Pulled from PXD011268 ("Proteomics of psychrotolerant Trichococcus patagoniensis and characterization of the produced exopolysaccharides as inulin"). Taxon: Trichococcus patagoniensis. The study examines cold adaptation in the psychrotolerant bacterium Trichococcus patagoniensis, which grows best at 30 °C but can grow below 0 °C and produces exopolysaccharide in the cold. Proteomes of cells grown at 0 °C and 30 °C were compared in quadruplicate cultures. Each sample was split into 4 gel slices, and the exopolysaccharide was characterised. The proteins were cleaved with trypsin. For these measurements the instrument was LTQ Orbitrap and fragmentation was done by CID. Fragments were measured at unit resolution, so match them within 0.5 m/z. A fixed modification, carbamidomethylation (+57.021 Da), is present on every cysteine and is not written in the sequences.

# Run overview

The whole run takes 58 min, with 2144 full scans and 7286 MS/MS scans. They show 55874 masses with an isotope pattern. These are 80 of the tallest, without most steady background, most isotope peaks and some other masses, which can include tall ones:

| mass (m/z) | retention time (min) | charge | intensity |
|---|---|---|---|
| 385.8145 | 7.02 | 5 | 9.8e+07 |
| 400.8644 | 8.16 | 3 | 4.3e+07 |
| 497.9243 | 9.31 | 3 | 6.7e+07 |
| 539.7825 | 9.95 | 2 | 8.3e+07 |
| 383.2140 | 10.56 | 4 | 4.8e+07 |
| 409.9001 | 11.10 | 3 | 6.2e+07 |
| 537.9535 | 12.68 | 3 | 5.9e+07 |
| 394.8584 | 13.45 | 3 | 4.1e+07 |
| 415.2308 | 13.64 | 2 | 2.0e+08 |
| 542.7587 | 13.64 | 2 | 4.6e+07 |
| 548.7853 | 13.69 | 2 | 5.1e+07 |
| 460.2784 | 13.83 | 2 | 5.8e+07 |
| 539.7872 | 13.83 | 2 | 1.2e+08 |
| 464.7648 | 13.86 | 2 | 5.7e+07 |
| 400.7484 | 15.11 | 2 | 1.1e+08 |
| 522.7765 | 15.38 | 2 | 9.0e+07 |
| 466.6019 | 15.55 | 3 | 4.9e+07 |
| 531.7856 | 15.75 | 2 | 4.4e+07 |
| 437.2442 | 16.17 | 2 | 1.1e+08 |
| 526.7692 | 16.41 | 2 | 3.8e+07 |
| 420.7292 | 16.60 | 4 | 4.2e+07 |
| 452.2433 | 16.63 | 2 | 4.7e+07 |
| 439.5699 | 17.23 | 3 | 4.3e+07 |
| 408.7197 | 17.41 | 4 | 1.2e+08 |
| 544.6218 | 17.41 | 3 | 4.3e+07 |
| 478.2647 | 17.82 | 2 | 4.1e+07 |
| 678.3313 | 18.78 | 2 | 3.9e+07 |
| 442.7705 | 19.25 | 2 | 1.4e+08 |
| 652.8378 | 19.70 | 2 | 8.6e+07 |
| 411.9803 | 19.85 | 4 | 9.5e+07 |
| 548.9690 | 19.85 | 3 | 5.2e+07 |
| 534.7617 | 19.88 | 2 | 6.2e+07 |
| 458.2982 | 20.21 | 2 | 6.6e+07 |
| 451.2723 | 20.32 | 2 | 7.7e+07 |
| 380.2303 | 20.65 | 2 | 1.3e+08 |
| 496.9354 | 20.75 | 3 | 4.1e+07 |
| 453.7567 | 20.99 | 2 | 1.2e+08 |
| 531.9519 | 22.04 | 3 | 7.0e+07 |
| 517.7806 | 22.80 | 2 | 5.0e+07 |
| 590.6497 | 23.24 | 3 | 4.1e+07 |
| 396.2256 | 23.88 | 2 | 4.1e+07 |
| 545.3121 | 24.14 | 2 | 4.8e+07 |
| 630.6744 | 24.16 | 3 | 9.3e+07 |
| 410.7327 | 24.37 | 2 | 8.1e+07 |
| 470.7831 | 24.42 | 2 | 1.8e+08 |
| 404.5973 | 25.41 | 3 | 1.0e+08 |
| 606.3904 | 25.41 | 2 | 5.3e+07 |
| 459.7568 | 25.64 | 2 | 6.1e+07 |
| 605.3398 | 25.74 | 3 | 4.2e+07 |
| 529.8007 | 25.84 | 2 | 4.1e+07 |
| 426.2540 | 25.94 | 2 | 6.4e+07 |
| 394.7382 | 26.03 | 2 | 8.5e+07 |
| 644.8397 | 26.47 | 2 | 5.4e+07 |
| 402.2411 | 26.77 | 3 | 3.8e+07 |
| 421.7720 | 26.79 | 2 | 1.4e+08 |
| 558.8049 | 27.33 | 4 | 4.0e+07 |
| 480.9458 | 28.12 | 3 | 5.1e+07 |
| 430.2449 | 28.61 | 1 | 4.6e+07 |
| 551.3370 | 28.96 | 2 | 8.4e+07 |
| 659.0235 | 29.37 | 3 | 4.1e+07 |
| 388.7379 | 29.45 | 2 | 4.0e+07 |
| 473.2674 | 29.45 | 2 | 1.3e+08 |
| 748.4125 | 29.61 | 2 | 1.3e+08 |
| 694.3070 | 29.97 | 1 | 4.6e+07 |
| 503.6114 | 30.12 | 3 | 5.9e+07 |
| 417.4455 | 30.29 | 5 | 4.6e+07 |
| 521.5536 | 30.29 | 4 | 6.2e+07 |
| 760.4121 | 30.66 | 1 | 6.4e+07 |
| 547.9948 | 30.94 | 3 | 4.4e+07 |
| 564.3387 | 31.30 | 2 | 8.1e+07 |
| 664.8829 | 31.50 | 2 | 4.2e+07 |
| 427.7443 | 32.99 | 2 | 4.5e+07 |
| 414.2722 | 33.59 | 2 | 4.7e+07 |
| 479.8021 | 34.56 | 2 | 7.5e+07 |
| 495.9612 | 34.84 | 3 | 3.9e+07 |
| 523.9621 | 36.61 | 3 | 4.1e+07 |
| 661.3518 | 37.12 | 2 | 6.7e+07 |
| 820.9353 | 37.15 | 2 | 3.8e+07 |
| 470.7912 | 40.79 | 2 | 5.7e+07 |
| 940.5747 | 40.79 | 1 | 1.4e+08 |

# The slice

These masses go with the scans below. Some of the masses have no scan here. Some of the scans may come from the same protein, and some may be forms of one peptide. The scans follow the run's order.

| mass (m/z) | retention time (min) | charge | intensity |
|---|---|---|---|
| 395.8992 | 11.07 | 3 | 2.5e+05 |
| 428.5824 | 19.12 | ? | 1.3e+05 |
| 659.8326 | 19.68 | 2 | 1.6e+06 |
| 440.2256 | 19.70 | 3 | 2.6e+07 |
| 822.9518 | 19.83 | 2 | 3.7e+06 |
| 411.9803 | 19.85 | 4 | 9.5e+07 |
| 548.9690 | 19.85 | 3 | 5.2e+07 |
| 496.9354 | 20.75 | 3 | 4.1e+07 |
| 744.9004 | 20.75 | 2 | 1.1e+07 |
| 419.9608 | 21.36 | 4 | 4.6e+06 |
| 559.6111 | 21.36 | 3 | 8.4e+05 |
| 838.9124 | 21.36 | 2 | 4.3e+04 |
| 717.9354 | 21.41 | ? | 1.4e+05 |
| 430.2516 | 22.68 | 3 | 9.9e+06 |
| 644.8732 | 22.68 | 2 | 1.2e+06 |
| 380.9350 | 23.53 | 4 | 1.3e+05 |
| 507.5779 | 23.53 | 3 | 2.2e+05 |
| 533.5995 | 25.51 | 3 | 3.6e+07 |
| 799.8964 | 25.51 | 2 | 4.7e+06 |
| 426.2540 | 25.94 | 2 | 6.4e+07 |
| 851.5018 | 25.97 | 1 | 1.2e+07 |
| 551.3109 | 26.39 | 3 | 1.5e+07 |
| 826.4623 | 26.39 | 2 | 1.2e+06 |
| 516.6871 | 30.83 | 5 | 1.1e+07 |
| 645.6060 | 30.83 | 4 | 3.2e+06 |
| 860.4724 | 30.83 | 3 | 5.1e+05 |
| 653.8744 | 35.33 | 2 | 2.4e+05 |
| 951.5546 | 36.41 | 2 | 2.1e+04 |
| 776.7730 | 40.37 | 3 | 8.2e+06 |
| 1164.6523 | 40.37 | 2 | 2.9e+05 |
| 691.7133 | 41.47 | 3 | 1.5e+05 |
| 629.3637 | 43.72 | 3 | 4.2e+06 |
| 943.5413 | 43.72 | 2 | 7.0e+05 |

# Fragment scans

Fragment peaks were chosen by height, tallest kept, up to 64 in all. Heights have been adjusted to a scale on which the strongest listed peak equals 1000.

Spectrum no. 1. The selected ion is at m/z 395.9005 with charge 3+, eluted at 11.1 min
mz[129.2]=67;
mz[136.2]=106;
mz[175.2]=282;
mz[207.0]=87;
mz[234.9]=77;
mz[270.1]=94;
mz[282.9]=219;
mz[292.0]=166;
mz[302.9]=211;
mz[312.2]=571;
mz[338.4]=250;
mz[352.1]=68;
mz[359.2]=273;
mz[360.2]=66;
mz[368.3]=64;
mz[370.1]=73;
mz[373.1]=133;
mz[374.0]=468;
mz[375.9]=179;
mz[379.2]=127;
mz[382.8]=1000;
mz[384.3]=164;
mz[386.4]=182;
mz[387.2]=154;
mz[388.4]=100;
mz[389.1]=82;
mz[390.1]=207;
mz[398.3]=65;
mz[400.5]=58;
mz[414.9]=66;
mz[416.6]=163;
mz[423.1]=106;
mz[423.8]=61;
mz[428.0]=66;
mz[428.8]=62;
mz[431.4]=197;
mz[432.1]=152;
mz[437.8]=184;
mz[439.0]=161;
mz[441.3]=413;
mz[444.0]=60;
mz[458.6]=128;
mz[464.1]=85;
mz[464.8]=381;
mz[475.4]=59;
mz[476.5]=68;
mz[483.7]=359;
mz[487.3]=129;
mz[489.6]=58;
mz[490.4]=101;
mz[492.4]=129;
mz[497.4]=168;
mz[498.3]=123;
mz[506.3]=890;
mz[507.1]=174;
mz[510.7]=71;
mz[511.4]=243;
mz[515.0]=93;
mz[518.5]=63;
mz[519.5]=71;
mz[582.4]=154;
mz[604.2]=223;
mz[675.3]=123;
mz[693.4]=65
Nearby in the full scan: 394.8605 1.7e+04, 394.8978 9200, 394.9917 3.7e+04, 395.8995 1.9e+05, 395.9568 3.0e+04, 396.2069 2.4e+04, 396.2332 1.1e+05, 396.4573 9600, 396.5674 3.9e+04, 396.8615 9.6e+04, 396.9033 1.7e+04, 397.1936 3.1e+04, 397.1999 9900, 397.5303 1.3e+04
Sequence: IRLKAYEHR
Confidence: 0.99
Source protein: Small ribosomal subunit protein uS10 (rpsJ, A0A2T5IPA1)
Ions assigned: 136.2: Y immonium, 175.2: y1, 270.1: b2, 282.9: b5-H2O²⁺, 292.0: b5²⁺, 302.9: y4²⁺, 312.2: y2, 338.4: y5²⁺, 390.1: precursor-H2O³⁺, 437.8: b7²⁺, 441.3: y3, 506.3: b8²⁺, 511.4: b4, 582.4: b5, 675.3: y5

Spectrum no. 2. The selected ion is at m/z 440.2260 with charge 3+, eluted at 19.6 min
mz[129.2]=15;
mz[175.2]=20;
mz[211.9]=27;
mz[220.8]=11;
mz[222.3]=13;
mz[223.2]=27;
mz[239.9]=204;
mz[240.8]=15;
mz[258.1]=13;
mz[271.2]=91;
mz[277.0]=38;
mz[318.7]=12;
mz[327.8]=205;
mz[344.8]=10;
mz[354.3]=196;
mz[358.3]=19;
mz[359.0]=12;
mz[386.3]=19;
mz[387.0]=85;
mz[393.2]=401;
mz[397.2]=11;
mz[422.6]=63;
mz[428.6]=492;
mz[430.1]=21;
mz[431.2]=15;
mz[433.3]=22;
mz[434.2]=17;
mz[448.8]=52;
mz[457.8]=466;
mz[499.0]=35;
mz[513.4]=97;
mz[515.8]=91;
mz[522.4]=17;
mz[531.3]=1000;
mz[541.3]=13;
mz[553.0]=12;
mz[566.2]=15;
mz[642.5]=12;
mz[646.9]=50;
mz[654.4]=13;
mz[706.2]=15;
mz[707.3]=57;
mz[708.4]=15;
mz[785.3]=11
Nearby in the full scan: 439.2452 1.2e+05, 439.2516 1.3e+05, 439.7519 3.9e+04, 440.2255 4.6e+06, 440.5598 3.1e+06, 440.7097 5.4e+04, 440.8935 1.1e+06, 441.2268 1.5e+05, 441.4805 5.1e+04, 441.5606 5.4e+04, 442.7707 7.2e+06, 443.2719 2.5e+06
Sequence: EQFEMLTHKR
Confidence: 0.99
Source protein: Small ribosomal subunit protein uS10 (rpsJ, A0A2T5IPA1)
Ions assigned: 175.2: y1, 239.9: b2-H2O, 271.2: y4²⁺, 327.8: y5²⁺, 387.0: b3-H2O, 393.2: y6²⁺, 448.8: y7-H2O²⁺, 457.8: y7²⁺, 531.3: y8²⁺

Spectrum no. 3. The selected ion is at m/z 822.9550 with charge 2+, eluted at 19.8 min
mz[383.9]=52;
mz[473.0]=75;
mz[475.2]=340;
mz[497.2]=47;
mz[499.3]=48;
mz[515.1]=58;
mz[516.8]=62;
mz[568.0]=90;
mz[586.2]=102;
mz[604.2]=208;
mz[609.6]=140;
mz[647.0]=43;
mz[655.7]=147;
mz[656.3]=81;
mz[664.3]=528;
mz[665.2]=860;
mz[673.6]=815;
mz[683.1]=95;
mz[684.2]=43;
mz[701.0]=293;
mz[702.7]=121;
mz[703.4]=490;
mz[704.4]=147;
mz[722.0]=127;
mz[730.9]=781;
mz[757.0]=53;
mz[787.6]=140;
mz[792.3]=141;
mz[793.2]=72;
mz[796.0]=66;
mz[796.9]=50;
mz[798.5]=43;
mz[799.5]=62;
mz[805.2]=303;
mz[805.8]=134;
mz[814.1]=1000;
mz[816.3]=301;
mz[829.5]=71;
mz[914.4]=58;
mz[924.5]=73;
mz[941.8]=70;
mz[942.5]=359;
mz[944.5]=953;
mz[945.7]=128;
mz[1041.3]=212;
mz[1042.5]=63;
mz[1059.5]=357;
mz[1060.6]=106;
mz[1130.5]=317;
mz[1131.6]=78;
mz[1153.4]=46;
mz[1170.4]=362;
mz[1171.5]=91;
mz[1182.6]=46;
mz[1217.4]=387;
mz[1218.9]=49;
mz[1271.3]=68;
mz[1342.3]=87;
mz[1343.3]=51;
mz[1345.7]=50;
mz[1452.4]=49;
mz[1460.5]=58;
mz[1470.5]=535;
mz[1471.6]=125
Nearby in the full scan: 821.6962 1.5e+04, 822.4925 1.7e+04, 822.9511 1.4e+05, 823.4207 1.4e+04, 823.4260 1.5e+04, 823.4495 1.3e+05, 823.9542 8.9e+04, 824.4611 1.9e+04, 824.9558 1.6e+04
Sequence: ALDQSADKIVETAKR
Confidence: 0.99
Source protein: Small ribosomal subunit protein uS10 (rpsJ, A0A2T5IPA1)
Ions assigned: 475.2: y4, 497.2: b5-H2O, 515.1: b5, 568.0: b6-H2O, 586.2: b6, 604.2: y5, 609.6: y11²⁺, 673.6: y12²⁺, 683.1: b7-H2O, 701.0: b7, 703.4: y6, 704.4: y6 M+1, 722.0: y13-H2O²⁺, 730.9: y13²⁺, 787.6: y14²⁺, 798.5: y7-H2O, 799.5: y7-NH3, 814.1: precursor-H2O²⁺, 816.3: y7, 829.5: b8, 914.4: a9, 924.5: b9-H2O, 942.5: b9, 944.5: y8, 945.7: y8 M+1, 1041.3: b10, 1059.5: y9, 1060.6: y9 M+1, 1130.5: y10, 1131.6: y10 M+1, 1153.4: b11-NH3, 1170.4: b11, 1171.5: b11 M+1, 1217.4: y11, 1342.3: b13, 1343.3: b13 M+1, 1345.7: y12, 1460.5: y13, 1470.5: b14, 1471.6: b14 M+1

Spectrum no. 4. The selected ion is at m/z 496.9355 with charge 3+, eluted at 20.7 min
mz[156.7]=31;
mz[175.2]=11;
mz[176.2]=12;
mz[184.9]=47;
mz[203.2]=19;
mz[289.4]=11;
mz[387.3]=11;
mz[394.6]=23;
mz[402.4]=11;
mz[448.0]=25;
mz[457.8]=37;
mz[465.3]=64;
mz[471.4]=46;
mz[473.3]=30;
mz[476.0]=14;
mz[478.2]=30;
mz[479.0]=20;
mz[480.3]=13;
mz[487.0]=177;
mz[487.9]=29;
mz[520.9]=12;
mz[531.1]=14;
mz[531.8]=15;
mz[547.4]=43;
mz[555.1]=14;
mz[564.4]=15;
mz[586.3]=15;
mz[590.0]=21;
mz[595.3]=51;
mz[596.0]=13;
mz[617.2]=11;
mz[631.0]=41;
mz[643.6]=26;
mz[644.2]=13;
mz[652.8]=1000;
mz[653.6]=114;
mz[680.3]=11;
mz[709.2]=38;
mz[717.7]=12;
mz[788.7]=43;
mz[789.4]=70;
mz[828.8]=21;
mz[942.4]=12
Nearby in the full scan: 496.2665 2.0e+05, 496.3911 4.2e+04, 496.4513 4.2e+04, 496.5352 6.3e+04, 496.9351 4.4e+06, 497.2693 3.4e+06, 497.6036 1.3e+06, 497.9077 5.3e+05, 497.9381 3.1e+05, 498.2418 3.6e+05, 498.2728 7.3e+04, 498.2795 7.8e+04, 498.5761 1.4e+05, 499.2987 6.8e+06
Relative to scan 3, the neutral mass is about 156.11 Da lighter. Moved by the same mass, divided by the ion's charge: scan 3's y5 to 448.0 (y4 here), y6 to 547.4 (y5 here), y12²⁺ to 595.3 (y11²⁺ here), y13²⁺ to 652.8 (y12²⁺ here).
Sequence: ALDQSADKIVETAK
Confidence: 0.99
Source protein: Small ribosomal subunit protein uS10 (rpsJ, A0A2T5IPA1)
Ions assigned: 184.9: b2, 394.6: y7²⁺, 448.0: y4, 473.3: y13³⁺, 547.4: y5, 595.3: y11²⁺, 652.8: y12²⁺

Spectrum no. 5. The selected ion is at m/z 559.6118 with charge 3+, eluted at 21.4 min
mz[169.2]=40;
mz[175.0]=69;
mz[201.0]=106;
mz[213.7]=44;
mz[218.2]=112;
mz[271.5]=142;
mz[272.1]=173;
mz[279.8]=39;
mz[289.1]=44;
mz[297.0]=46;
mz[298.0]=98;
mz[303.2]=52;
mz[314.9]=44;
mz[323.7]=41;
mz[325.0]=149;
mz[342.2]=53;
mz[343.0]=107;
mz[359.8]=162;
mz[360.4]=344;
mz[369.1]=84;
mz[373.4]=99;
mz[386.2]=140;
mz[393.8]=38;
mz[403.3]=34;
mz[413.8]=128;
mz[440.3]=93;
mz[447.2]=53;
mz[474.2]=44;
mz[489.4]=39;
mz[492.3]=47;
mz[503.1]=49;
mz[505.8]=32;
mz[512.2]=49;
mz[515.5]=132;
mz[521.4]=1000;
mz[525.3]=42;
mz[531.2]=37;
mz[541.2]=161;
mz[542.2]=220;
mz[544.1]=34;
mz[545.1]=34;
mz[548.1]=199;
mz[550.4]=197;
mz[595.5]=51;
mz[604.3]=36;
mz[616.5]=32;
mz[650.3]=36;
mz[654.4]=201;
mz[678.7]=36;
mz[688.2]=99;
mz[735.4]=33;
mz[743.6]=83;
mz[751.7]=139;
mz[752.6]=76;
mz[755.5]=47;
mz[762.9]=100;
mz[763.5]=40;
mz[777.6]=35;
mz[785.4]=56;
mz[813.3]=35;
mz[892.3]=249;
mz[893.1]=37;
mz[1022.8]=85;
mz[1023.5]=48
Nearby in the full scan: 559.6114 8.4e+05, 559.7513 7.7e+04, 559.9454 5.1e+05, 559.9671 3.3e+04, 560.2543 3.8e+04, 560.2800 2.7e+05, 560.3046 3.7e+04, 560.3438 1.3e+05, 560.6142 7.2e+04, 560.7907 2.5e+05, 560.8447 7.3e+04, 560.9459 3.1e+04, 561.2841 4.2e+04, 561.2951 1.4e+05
Sequence: DSREQFEMLTHKR
Confidence: 0.99
Source protein: Small ribosomal subunit protein uS10 (rpsJ, A0A2T5IPA1)
Ions assigned: 303.2: y2, 440.3: y3 or y10³⁺, 512.2: b8²⁺, 521.4: y12³⁺, 531.2: y8²⁺, 541.2: y4, 595.5: y9²⁺, 654.4: y5, 688.2: b11²⁺, 751.7: b12²⁺, 785.4: y6, 892.3: b7

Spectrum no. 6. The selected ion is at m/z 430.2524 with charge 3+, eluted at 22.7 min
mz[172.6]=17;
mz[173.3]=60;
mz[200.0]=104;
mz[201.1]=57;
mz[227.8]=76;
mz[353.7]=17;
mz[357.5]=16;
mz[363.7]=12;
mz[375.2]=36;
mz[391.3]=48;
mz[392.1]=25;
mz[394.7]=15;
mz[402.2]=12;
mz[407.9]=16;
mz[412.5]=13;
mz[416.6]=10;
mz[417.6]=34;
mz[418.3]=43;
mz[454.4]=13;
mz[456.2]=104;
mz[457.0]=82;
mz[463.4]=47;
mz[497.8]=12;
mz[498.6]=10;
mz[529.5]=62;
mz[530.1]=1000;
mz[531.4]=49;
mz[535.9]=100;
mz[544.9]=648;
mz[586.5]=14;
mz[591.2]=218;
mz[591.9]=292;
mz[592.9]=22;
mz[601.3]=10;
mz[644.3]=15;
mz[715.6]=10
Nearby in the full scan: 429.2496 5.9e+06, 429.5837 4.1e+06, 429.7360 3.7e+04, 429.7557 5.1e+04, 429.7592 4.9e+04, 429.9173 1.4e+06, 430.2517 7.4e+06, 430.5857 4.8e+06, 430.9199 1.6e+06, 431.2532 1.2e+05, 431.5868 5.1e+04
Sequence: SLYTVIRATHK
Confidence: 0.99
Source protein: Small ribosomal subunit protein uS10 (rpsJ, A0A2T5IPA1)
Ions assigned: 173.3: a2, 417.6: b7²⁺, 456.2: y4, 463.4: y8²⁺, 535.9: y9-H2O²⁺, 544.9: y9²⁺

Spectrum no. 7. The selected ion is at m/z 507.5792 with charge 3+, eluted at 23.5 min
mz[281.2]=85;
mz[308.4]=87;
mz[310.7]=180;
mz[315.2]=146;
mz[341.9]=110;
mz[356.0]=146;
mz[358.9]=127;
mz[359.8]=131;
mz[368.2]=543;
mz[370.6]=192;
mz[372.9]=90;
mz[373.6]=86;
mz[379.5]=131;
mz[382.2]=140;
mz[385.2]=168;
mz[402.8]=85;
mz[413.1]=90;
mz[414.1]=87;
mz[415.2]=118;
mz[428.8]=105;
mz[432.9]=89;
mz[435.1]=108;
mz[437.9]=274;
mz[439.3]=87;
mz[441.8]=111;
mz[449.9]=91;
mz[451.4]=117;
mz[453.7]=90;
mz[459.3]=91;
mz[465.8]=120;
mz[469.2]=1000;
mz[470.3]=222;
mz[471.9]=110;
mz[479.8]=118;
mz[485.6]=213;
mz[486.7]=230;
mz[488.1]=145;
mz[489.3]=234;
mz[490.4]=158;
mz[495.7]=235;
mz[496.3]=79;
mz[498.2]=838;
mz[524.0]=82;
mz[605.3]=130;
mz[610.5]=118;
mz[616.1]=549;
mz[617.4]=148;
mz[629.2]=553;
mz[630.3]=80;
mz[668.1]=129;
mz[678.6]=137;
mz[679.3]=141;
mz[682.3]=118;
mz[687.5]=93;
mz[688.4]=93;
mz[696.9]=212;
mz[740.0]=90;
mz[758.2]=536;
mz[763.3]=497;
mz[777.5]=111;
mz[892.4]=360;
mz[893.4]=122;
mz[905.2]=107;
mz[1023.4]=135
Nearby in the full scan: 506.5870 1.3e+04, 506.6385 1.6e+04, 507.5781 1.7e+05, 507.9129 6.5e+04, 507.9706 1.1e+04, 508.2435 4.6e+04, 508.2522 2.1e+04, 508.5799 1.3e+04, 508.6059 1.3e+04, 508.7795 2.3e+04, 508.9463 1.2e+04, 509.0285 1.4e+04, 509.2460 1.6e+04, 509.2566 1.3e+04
Relative to scan 5, the neutral mass is about 156.10 Da lighter. Shared peaks include scan 5's b7. Shifted by that mass, divided by the ion's charge: that scan's y4 to 385.2 (y3 here), y5 to 498.2 (y4 here), y6 to 629.2 (y5 here), y12³⁺ to 469.2 (y11³⁺ here).
Sequence: DSREQFEMLTHK
Confidence: 0.99
Source protein: Small ribosomal subunit protein uS10 (rpsJ, A0A2T5IPA1)
Ions assigned: 379.5: y6²⁺, 382.2: b6²⁺, 385.2: y3, 453.7: y7²⁺, 469.2: y11³⁺, 488.1: b4, 498.2: y4, 616.1: b5, 629.2: y5, 630.3: y5 M+1, 758.2: y6, 763.3: b6, 892.4: b7, 893.4: b7 M+1, 1023.4: b8

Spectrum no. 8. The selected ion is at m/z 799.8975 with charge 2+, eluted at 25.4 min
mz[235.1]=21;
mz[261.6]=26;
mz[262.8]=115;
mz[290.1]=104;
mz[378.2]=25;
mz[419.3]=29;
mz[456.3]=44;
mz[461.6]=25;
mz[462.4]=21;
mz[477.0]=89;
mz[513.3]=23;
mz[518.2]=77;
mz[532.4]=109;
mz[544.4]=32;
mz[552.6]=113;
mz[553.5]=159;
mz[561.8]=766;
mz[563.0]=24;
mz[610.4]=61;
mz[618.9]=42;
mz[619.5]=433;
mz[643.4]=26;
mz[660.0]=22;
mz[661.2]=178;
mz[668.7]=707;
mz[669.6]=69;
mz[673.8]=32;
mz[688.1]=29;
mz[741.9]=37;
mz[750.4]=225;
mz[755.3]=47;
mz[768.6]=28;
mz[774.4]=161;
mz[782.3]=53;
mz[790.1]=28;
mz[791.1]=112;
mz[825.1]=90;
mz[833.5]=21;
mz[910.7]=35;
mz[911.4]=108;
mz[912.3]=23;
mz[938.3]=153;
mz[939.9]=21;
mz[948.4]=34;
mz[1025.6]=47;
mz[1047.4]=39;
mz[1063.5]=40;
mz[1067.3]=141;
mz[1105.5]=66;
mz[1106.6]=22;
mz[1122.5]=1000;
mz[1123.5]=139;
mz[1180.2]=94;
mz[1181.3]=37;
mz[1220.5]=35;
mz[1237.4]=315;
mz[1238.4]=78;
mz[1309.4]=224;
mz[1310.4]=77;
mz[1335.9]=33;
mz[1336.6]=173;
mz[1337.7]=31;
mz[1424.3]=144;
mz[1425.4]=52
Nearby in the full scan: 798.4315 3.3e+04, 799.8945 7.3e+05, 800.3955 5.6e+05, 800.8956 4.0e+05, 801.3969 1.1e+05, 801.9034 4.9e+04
Sequence: VYVDPNHIELEDR
Confidence: 0.99
Source protein: Small ribosomal subunit protein uS5 (rpsE, A0A2T5IP79)
Ions assigned: 235.1: a2, 262.8: b2, 290.1: y2, 477.0: b4, 513.3: y8²⁺, 532.4: y4, 552.6: y9-H2O²⁺, 561.8: y9²⁺, 619.5: y10²⁺, 661.2: y5, 668.7: y11²⁺, 688.1: b6, 750.4: y12²⁺, 774.4: y6, 825.1: b7, 911.4: y7, 912.3: y7 M+1, 938.3: b8, 1067.3: b9, 1105.5: y9-NH3, 1106.6: y9-NH3 M+1, 1122.5: y9, 1123.5: y9 M+1, 1180.2: b10, 1181.3: b10 M+1, 1220.5: y10-NH3, 1237.4: y10, 1238.4: y10 M+1, 1309.4: b11, 1310.4: b11 M+1, 1336.6: y11, 1337.7: y11 M+1, 1424.3: b12, 1425.4: b12 M+1

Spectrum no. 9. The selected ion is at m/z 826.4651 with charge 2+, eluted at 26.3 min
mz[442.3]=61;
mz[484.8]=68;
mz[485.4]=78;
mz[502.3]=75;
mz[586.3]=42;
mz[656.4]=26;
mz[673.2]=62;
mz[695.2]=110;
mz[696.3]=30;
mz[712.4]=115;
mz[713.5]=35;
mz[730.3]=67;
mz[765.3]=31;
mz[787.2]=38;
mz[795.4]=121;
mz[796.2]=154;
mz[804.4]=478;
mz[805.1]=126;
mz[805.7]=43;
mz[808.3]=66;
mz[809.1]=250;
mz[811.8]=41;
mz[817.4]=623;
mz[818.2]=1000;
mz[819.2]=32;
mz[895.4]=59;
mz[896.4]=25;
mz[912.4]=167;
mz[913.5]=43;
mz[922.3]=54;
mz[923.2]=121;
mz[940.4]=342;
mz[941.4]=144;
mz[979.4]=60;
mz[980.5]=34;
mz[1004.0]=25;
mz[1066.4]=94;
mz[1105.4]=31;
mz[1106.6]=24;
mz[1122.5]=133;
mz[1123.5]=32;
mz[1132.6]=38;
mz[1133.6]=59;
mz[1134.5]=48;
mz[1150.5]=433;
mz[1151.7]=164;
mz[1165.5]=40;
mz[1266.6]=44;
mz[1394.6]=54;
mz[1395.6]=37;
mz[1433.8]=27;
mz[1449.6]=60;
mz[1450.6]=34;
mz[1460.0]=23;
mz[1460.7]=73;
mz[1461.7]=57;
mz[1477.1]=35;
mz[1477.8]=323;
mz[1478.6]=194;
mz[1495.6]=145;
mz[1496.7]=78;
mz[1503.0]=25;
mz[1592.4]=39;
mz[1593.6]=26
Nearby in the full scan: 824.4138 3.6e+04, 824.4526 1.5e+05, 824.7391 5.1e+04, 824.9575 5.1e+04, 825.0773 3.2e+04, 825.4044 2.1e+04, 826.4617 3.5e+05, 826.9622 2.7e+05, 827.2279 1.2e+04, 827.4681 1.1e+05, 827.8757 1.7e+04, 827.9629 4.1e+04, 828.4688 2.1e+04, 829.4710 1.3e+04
Sequence: RTGATVSGPIPLPTER
Confidence: 0.99
Source protein: Small ribosomal subunit protein uS10 (rpsJ, A0A2T5IPA1)
Ions assigned: 502.3: y4, 586.3: b6, 656.4: b7-NH3, 673.2: b7, 695.2: y6-NH3, 696.3: y6-NH3 M+1, 712.4: y6, 713.5: y6 M+1, 730.3: b8, 808.3: y7-NH3, 817.4: precursor-H2O²⁺, 818.2: precursor-NH3²⁺, 912.4: a10, 923.2: b10-NH3, 940.4: b10, 941.4: b10 M+1, 979.4: y9, 980.5: y9 M+1, 1066.4: y10, 1122.5: a12, 1132.6: b12-H2O, 1133.6: b12-NH3, 1134.5: b12-NH3 M+1, 1150.5: b12, 1151.7: b12 M+1, 1165.5: y11, 1266.6: y12, 1394.6: y14, 1395.6: y14 M+1, 1460.7: b15-NH3, 1461.7: b15-NH3 M+1, 1477.8: b15, 1478.6: b15 M+1, 1495.6: y15, 1496.7: y15 M+1

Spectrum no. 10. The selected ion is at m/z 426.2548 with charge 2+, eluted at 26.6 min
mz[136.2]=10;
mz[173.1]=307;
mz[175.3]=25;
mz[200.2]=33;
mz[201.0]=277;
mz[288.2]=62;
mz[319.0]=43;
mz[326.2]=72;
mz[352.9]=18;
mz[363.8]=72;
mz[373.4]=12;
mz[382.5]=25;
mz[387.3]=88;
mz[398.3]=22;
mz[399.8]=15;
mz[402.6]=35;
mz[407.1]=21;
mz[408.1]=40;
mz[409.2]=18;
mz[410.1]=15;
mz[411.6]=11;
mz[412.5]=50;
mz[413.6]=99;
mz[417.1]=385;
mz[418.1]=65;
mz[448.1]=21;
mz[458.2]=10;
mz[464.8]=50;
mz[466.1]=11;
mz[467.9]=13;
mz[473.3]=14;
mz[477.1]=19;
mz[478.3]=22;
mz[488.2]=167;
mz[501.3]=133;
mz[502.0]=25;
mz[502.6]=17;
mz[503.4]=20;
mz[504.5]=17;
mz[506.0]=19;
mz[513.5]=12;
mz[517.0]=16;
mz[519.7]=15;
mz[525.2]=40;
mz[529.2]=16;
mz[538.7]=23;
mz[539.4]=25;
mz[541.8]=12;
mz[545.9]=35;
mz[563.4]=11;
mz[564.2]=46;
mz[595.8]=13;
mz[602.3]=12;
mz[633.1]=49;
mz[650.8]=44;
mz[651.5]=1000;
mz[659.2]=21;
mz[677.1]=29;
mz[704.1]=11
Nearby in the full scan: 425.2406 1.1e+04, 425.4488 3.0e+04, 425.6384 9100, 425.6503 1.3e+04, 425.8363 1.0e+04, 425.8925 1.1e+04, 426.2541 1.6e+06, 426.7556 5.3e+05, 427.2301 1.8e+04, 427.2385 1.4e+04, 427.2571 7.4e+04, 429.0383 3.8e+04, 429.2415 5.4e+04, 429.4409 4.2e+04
Sequence: SLYTVIR
Confidence: 0.99
Source protein: Small ribosomal subunit protein uS10 (rpsJ, A0A2T5IPA1)
Ions assigned: 173.1: a2, 201.0: b2, 288.2: y2, 326.2: y5²⁺, 387.3: y3, 417.1: precursor-H2O²⁺, 488.2: y4, 564.2: b5, 651.5: y5, 659.2: b6-H2O

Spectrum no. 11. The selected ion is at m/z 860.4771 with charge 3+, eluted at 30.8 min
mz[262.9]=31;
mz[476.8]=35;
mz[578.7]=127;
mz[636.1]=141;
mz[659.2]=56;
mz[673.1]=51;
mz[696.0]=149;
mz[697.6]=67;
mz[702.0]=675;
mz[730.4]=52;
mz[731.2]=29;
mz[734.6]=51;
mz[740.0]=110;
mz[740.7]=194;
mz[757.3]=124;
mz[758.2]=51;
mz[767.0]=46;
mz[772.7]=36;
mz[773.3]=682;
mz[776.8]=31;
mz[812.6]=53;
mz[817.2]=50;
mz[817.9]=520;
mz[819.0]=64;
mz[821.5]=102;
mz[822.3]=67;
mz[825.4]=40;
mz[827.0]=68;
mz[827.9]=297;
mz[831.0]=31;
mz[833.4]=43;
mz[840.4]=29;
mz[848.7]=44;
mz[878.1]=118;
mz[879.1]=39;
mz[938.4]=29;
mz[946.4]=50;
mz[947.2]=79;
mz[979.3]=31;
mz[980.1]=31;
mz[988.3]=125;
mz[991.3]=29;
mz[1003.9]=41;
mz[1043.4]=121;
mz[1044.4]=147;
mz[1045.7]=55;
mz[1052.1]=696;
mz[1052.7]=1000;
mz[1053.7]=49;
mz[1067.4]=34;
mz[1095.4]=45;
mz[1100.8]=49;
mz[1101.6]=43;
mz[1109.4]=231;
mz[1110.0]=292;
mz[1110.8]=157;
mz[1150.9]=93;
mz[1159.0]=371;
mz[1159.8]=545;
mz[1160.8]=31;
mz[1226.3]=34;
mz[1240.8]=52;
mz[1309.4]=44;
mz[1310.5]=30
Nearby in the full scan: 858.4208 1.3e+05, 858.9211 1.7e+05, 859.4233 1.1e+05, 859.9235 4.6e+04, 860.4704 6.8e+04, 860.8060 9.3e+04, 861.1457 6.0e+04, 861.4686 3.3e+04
Against scan 8, the neutral mass is about 980.63 Da heavier. Recurring here: that scan's b7, b8 and b9. Moved by the same mass, divided by the ion's charge: that scan's y9²⁺ to 1052.1 (y18²⁺ here), y10²⁺ to 1110.0 (y19²⁺ here), y11²⁺ to 1159.0 (y20²⁺ here), y12²⁺ to 1240.8 (y21²⁺ here).
Sequence: VYVDPNHIELEDRVVAINRVTK
Confidence: 0.99
Source protein: Small ribosomal subunit protein uS5 (rpsE, A0A2T5IP79)
Ions assigned: 578.7: y10²⁺, 636.1: y11²⁺, 702.0: y18³⁺, 730.4: y6, 757.3: y13²⁺, 773.3: y20³⁺, 821.5: y14²⁺, 825.4: b7, 827.9: y21³⁺, 840.4: b14²⁺, 878.1: y15²⁺, 938.4: b8, 1043.4: y18-H2O²⁺ or y18-NH3²⁺, 1052.1: y18²⁺, 1067.4: b9, 1110.0: y19²⁺, 1159.0: y20²⁺, 1240.8: y21²⁺

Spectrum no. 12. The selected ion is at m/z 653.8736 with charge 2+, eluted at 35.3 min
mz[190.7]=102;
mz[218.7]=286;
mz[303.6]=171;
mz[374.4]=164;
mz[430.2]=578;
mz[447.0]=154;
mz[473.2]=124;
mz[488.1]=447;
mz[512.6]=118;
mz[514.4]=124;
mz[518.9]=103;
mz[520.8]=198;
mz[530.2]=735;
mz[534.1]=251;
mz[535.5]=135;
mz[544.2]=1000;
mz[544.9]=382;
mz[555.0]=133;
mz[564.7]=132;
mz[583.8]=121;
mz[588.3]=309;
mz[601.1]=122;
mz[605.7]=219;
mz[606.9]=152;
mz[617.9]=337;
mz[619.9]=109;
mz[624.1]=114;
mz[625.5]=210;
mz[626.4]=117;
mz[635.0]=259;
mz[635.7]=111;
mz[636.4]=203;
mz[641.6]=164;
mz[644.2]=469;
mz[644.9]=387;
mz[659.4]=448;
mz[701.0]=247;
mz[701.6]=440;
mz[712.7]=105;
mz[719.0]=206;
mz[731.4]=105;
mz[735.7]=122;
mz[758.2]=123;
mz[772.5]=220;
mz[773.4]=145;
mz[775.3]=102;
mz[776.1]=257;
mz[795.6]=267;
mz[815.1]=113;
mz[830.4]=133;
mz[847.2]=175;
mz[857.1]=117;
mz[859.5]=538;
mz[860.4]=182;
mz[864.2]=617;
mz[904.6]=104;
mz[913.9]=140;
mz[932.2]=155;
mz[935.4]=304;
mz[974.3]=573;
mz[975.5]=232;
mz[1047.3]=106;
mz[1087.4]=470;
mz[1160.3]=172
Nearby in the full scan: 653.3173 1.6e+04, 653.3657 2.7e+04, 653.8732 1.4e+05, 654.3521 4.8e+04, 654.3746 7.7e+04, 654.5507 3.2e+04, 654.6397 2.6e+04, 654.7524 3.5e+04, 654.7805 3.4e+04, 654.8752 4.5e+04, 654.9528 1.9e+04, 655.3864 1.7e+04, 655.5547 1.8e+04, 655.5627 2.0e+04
Sequence: VSNAAYLGASLLK
Confidence: 0.99
Source protein: DegV family protein with EDD domain (C8U37_103182, A0A2T5IPP2)
Ions assigned: 588.3: y6, 701.6: y7, 719.0: b7, 758.2: b8-H2O, 776.1: b8, 847.2: b9, 864.2: y8, 935.4: y9, 1047.3: b11, 1160.3: b12

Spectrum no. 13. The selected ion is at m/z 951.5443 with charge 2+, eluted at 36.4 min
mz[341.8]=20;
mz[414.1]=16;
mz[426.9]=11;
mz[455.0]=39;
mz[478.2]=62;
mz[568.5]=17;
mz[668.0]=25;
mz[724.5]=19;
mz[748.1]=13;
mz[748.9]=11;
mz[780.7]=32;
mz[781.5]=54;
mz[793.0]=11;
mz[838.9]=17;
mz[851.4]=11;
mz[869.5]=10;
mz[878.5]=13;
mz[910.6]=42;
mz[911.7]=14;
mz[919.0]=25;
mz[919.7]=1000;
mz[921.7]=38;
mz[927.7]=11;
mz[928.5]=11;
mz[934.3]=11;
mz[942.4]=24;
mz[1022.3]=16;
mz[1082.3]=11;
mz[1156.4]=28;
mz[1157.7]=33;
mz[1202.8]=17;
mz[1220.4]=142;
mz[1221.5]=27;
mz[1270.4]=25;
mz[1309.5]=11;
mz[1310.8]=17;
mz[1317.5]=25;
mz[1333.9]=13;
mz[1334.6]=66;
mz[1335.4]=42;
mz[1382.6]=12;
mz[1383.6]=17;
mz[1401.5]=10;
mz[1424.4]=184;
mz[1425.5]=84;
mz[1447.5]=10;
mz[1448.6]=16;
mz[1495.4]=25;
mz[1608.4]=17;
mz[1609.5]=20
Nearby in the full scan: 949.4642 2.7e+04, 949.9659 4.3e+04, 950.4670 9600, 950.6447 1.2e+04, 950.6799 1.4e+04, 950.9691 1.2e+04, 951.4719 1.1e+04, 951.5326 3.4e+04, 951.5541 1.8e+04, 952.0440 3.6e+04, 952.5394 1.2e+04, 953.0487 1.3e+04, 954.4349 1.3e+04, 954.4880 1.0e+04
Sequence: LIDIINPTTKTVDALM[Oxidation]K
Confidence: 0.99
Source protein: Small ribosomal subunit protein uS10 (rpsJ, A0A2T5IPA1)
Ions assigned: 455.0: b4, 478.2: y4, 668.0: y12²⁺, 780.7: y14²⁺, 942.4: precursor-H2O²⁺, 1220.4: y11, 1221.5: y11 M+1, 1317.5: y12-NH3, 1334.6: y12, 1335.4: y12 M+1, 1424.4: b13, 1425.5: b13 M+1, 1495.4: b14

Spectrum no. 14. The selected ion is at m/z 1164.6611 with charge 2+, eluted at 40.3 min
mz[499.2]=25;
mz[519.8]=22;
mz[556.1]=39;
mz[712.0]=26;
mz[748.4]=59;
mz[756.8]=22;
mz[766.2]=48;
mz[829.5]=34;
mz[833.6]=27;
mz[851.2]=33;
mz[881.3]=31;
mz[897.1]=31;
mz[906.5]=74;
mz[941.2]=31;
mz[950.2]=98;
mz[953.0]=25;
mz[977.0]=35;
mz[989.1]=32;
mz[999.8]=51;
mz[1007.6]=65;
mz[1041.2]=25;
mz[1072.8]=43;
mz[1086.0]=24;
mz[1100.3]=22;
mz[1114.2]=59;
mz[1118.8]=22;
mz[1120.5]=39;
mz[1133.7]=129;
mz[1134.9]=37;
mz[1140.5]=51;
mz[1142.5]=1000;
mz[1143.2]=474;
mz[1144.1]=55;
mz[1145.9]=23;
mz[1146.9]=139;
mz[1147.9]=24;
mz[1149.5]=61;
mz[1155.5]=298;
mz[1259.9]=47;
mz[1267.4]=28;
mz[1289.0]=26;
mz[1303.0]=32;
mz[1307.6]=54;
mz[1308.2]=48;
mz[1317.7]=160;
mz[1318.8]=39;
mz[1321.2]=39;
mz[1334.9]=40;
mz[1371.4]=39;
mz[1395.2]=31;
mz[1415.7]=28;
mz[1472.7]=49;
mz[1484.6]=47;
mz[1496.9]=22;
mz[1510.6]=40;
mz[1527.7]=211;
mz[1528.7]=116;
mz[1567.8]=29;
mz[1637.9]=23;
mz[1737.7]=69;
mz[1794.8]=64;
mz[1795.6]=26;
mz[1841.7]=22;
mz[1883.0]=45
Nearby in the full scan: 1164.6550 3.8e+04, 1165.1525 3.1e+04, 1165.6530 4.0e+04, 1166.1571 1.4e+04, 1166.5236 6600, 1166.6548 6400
Sequence: TGATVSGPIPLPTERSLYTVIR
Confidence: 0.90
Source protein: Small ribosomal subunit protein uS10 (rpsJ, A0A2T5IPA1)
Ions assigned: 499.2: b6-H2O, 829.5: y14²⁺, 833.6: y7-H2O, 881.3: b10, 906.5: y16²⁺, 950.2: y17²⁺, 999.8: y18²⁺, 1007.6: y8, 1114.2: y21²⁺, 1155.5: precursor-H2O²⁺, 1317.7: y11-NH3, 1318.8: y11-NH3 M+1, 1334.9: y11, 1527.7: y13-NH3, 1528.7: y13-NH3 M+1

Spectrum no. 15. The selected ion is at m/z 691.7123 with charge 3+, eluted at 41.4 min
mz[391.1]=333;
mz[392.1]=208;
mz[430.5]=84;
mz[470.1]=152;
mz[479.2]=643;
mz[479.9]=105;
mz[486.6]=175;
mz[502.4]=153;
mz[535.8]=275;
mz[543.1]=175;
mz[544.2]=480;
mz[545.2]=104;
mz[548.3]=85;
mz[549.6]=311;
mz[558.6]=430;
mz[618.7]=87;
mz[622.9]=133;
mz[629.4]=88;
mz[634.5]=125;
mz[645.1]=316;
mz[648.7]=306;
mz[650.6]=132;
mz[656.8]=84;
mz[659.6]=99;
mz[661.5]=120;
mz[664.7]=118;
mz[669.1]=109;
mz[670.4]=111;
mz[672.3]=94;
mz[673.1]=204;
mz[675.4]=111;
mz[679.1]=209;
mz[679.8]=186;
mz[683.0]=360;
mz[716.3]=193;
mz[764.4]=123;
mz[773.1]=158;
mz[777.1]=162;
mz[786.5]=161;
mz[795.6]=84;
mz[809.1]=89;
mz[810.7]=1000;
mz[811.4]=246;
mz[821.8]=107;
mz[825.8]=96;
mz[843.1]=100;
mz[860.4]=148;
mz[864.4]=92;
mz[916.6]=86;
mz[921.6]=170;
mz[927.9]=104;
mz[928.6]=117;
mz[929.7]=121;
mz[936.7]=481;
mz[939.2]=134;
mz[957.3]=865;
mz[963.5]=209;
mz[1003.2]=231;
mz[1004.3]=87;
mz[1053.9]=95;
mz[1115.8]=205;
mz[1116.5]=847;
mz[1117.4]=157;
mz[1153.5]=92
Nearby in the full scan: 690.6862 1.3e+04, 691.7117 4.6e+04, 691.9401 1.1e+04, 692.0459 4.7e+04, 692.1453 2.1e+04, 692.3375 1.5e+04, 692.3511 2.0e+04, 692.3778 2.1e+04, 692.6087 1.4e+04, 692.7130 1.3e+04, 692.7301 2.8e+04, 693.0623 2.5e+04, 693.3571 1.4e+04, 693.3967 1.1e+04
Sequence: TVDALM[Oxidation]KLDLPSGVDIEIK
Confidence: 0.99
Source protein: Small ribosomal subunit protein uS10 (rpsJ, A0A2T5IPA1)
Ions assigned: 479.2: y9²⁺, 502.4: b9²⁺ or y4, 535.8: y10²⁺, 558.6: b10²⁺, 650.6: b12²⁺, 716.3: y6, 786.5: b15²⁺, 843.1: b16²⁺, 860.4: y8, 936.7: y17²⁺, 957.3: y9, 1003.2: b9, 1004.3: b9 M+1, 1116.5: b10, 1117.4: b10 M+1

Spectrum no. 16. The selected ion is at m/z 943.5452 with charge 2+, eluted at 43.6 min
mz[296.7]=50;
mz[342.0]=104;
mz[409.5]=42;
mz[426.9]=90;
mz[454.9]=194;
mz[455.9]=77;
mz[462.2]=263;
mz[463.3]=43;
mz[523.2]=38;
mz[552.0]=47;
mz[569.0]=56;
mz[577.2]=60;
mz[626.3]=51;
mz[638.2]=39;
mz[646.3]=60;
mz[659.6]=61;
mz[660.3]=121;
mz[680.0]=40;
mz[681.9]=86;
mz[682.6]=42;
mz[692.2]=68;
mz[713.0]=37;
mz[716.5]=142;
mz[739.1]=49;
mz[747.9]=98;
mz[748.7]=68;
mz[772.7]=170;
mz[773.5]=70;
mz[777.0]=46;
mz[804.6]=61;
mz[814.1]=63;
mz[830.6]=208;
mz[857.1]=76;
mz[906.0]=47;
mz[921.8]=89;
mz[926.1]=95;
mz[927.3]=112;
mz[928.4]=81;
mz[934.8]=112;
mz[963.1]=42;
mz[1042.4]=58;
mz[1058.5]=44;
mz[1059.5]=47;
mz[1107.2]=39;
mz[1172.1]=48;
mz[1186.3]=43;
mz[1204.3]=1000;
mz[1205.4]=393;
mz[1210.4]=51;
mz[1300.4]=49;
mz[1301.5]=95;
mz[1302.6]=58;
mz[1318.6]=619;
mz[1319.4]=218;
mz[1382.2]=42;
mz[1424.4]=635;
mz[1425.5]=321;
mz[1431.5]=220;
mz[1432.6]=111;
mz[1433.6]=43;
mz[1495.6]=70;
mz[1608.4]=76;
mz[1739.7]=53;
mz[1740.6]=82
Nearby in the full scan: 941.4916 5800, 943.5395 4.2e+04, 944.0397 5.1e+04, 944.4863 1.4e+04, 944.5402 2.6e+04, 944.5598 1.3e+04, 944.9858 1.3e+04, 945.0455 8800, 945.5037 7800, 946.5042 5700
Compared with scan 13, the neutral mass is about 16.00 Da lighter. Shared peaks include scan 13's b4, b13 and b14. Shifted by that mass, divided by the ion's charge: scan 13's y4 to 462.2, y11 to 1204.3, y12 to 1318.6, y12²⁺ to 659.6, y14²⁺ to 772.7.
Sequence: LIDIINPTTKTVDALMK
Confidence: 0.99
Source protein: Small ribosomal subunit protein uS10 (rpsJ, A0A2T5IPA1)
Ions assigned: 342.0: b3, 426.9: a4, 454.9: b4, 455.9: b4 M+1, 462.2: y4, 463.3: y4 M+1, 577.2: y5, 659.6: y12²⁺, 681.9: b6, 716.5: y13²⁺, 772.7: y14²⁺, 777.0: y7, 830.6: y15²⁺, 963.1: b9-H2O, 1107.2: y10, 1186.3: y11-H2O, 1204.3: y11, 1205.4: y11 M+1, 1210.4: b11, 1300.4: y12-H2O, 1301.5: y12-NH3, 1302.6: y12-NH3 M+1, 1318.6: y12, 1319.4: y12 M+1, 1424.4: b13, 1425.5: b13 M+1, 1431.5: y13, 1432.6: y13 M+1, 1495.6: b14, 1739.7: b16

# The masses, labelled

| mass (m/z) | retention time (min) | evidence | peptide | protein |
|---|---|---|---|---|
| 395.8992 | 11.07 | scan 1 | IRLKAYEHR | rpsJ |
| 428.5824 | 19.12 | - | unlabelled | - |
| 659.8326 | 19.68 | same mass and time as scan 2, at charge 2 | EQFEMLTHKR | rpsJ |
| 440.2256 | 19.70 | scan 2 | EQFEMLTHKR | rpsJ |
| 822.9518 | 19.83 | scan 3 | ALDQSADKIVETAKR | rpsJ |
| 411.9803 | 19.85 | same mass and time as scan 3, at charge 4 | ALDQSADKIVETAKR | rpsJ |
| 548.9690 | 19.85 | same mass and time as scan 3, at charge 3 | ALDQSADKIVETAKR | rpsJ |
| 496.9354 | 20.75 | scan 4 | ALDQSADKIVETAK | rpsJ |
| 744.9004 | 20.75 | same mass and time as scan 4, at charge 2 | ALDQSADKIVETAK | rpsJ |
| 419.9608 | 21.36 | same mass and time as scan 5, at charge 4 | DSREQFEMLTHKR | rpsJ |
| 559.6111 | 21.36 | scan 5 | DSREQFEMLTHKR | rpsJ |
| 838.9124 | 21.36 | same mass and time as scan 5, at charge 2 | DSREQFEMLTHKR | rpsJ |
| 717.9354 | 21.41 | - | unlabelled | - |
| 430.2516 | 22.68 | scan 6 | SLYTVIRATHK | rpsJ |
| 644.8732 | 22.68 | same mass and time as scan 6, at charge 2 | SLYTVIRATHK | rpsJ |
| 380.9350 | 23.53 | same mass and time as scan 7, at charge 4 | DSREQFEMLTHK | rpsJ |
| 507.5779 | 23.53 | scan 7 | DSREQFEMLTHK | rpsJ |
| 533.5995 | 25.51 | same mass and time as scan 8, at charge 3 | VYVDPNHIELEDR | rpsE |
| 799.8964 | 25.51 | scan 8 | VYVDPNHIELEDR | rpsE |
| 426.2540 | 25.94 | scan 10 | SLYTVIR | rpsJ |
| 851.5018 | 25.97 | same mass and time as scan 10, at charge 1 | SLYTVIR | rpsJ |
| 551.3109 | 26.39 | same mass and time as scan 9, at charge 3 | RTGATVSGPIPLPTER | rpsJ |
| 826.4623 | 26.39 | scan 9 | RTGATVSGPIPLPTER | rpsJ |
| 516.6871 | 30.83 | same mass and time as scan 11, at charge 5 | VYVDPNHIELEDRVVAINRVTK | rpsE |
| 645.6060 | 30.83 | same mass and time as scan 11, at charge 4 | VYVDPNHIELEDRVVAINRVTK | rpsE |
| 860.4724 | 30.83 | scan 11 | VYVDPNHIELEDRVVAINRVTK | rpsE |
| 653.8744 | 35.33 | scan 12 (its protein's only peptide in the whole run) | VSNAAYLGASLLK | DegV family protein with EDD domain (A0A2T5IPP2) (rests on one peptide) |
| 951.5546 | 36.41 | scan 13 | LIDIINPTTKTVDALM[Oxidation]K | rpsJ |
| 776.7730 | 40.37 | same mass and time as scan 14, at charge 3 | TGATVSGPIPLPTERSLYTVIR | rpsJ |
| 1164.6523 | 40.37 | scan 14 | TGATVSGPIPLPTERSLYTVIR | rpsJ |
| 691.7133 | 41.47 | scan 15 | TVDALM[Oxidation]KLDLPSGVDIEIK | rpsJ |
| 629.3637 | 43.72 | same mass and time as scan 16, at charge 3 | LIDIINPTTKTVDALMK | rpsJ |
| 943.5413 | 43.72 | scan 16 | LIDIINPTTKTVDALMK | rpsJ |

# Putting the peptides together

- Scans 1, 2, 3, 4, 5, 6, 7, 9, 10, 13, 14, 15 and 16: 12 peptides of Small ribosomal subunit protein uS10 (rpsJ, A0A2T5IPA1). These scans cover residues 8-57 and 60-101 of its 102 residues.
- Scans 8 and 11: 2 peptides of Small ribosomal subunit protein uS5 (rpsE, A0A2T5IP79). These scans cover residues 2-23 of its 166 residues.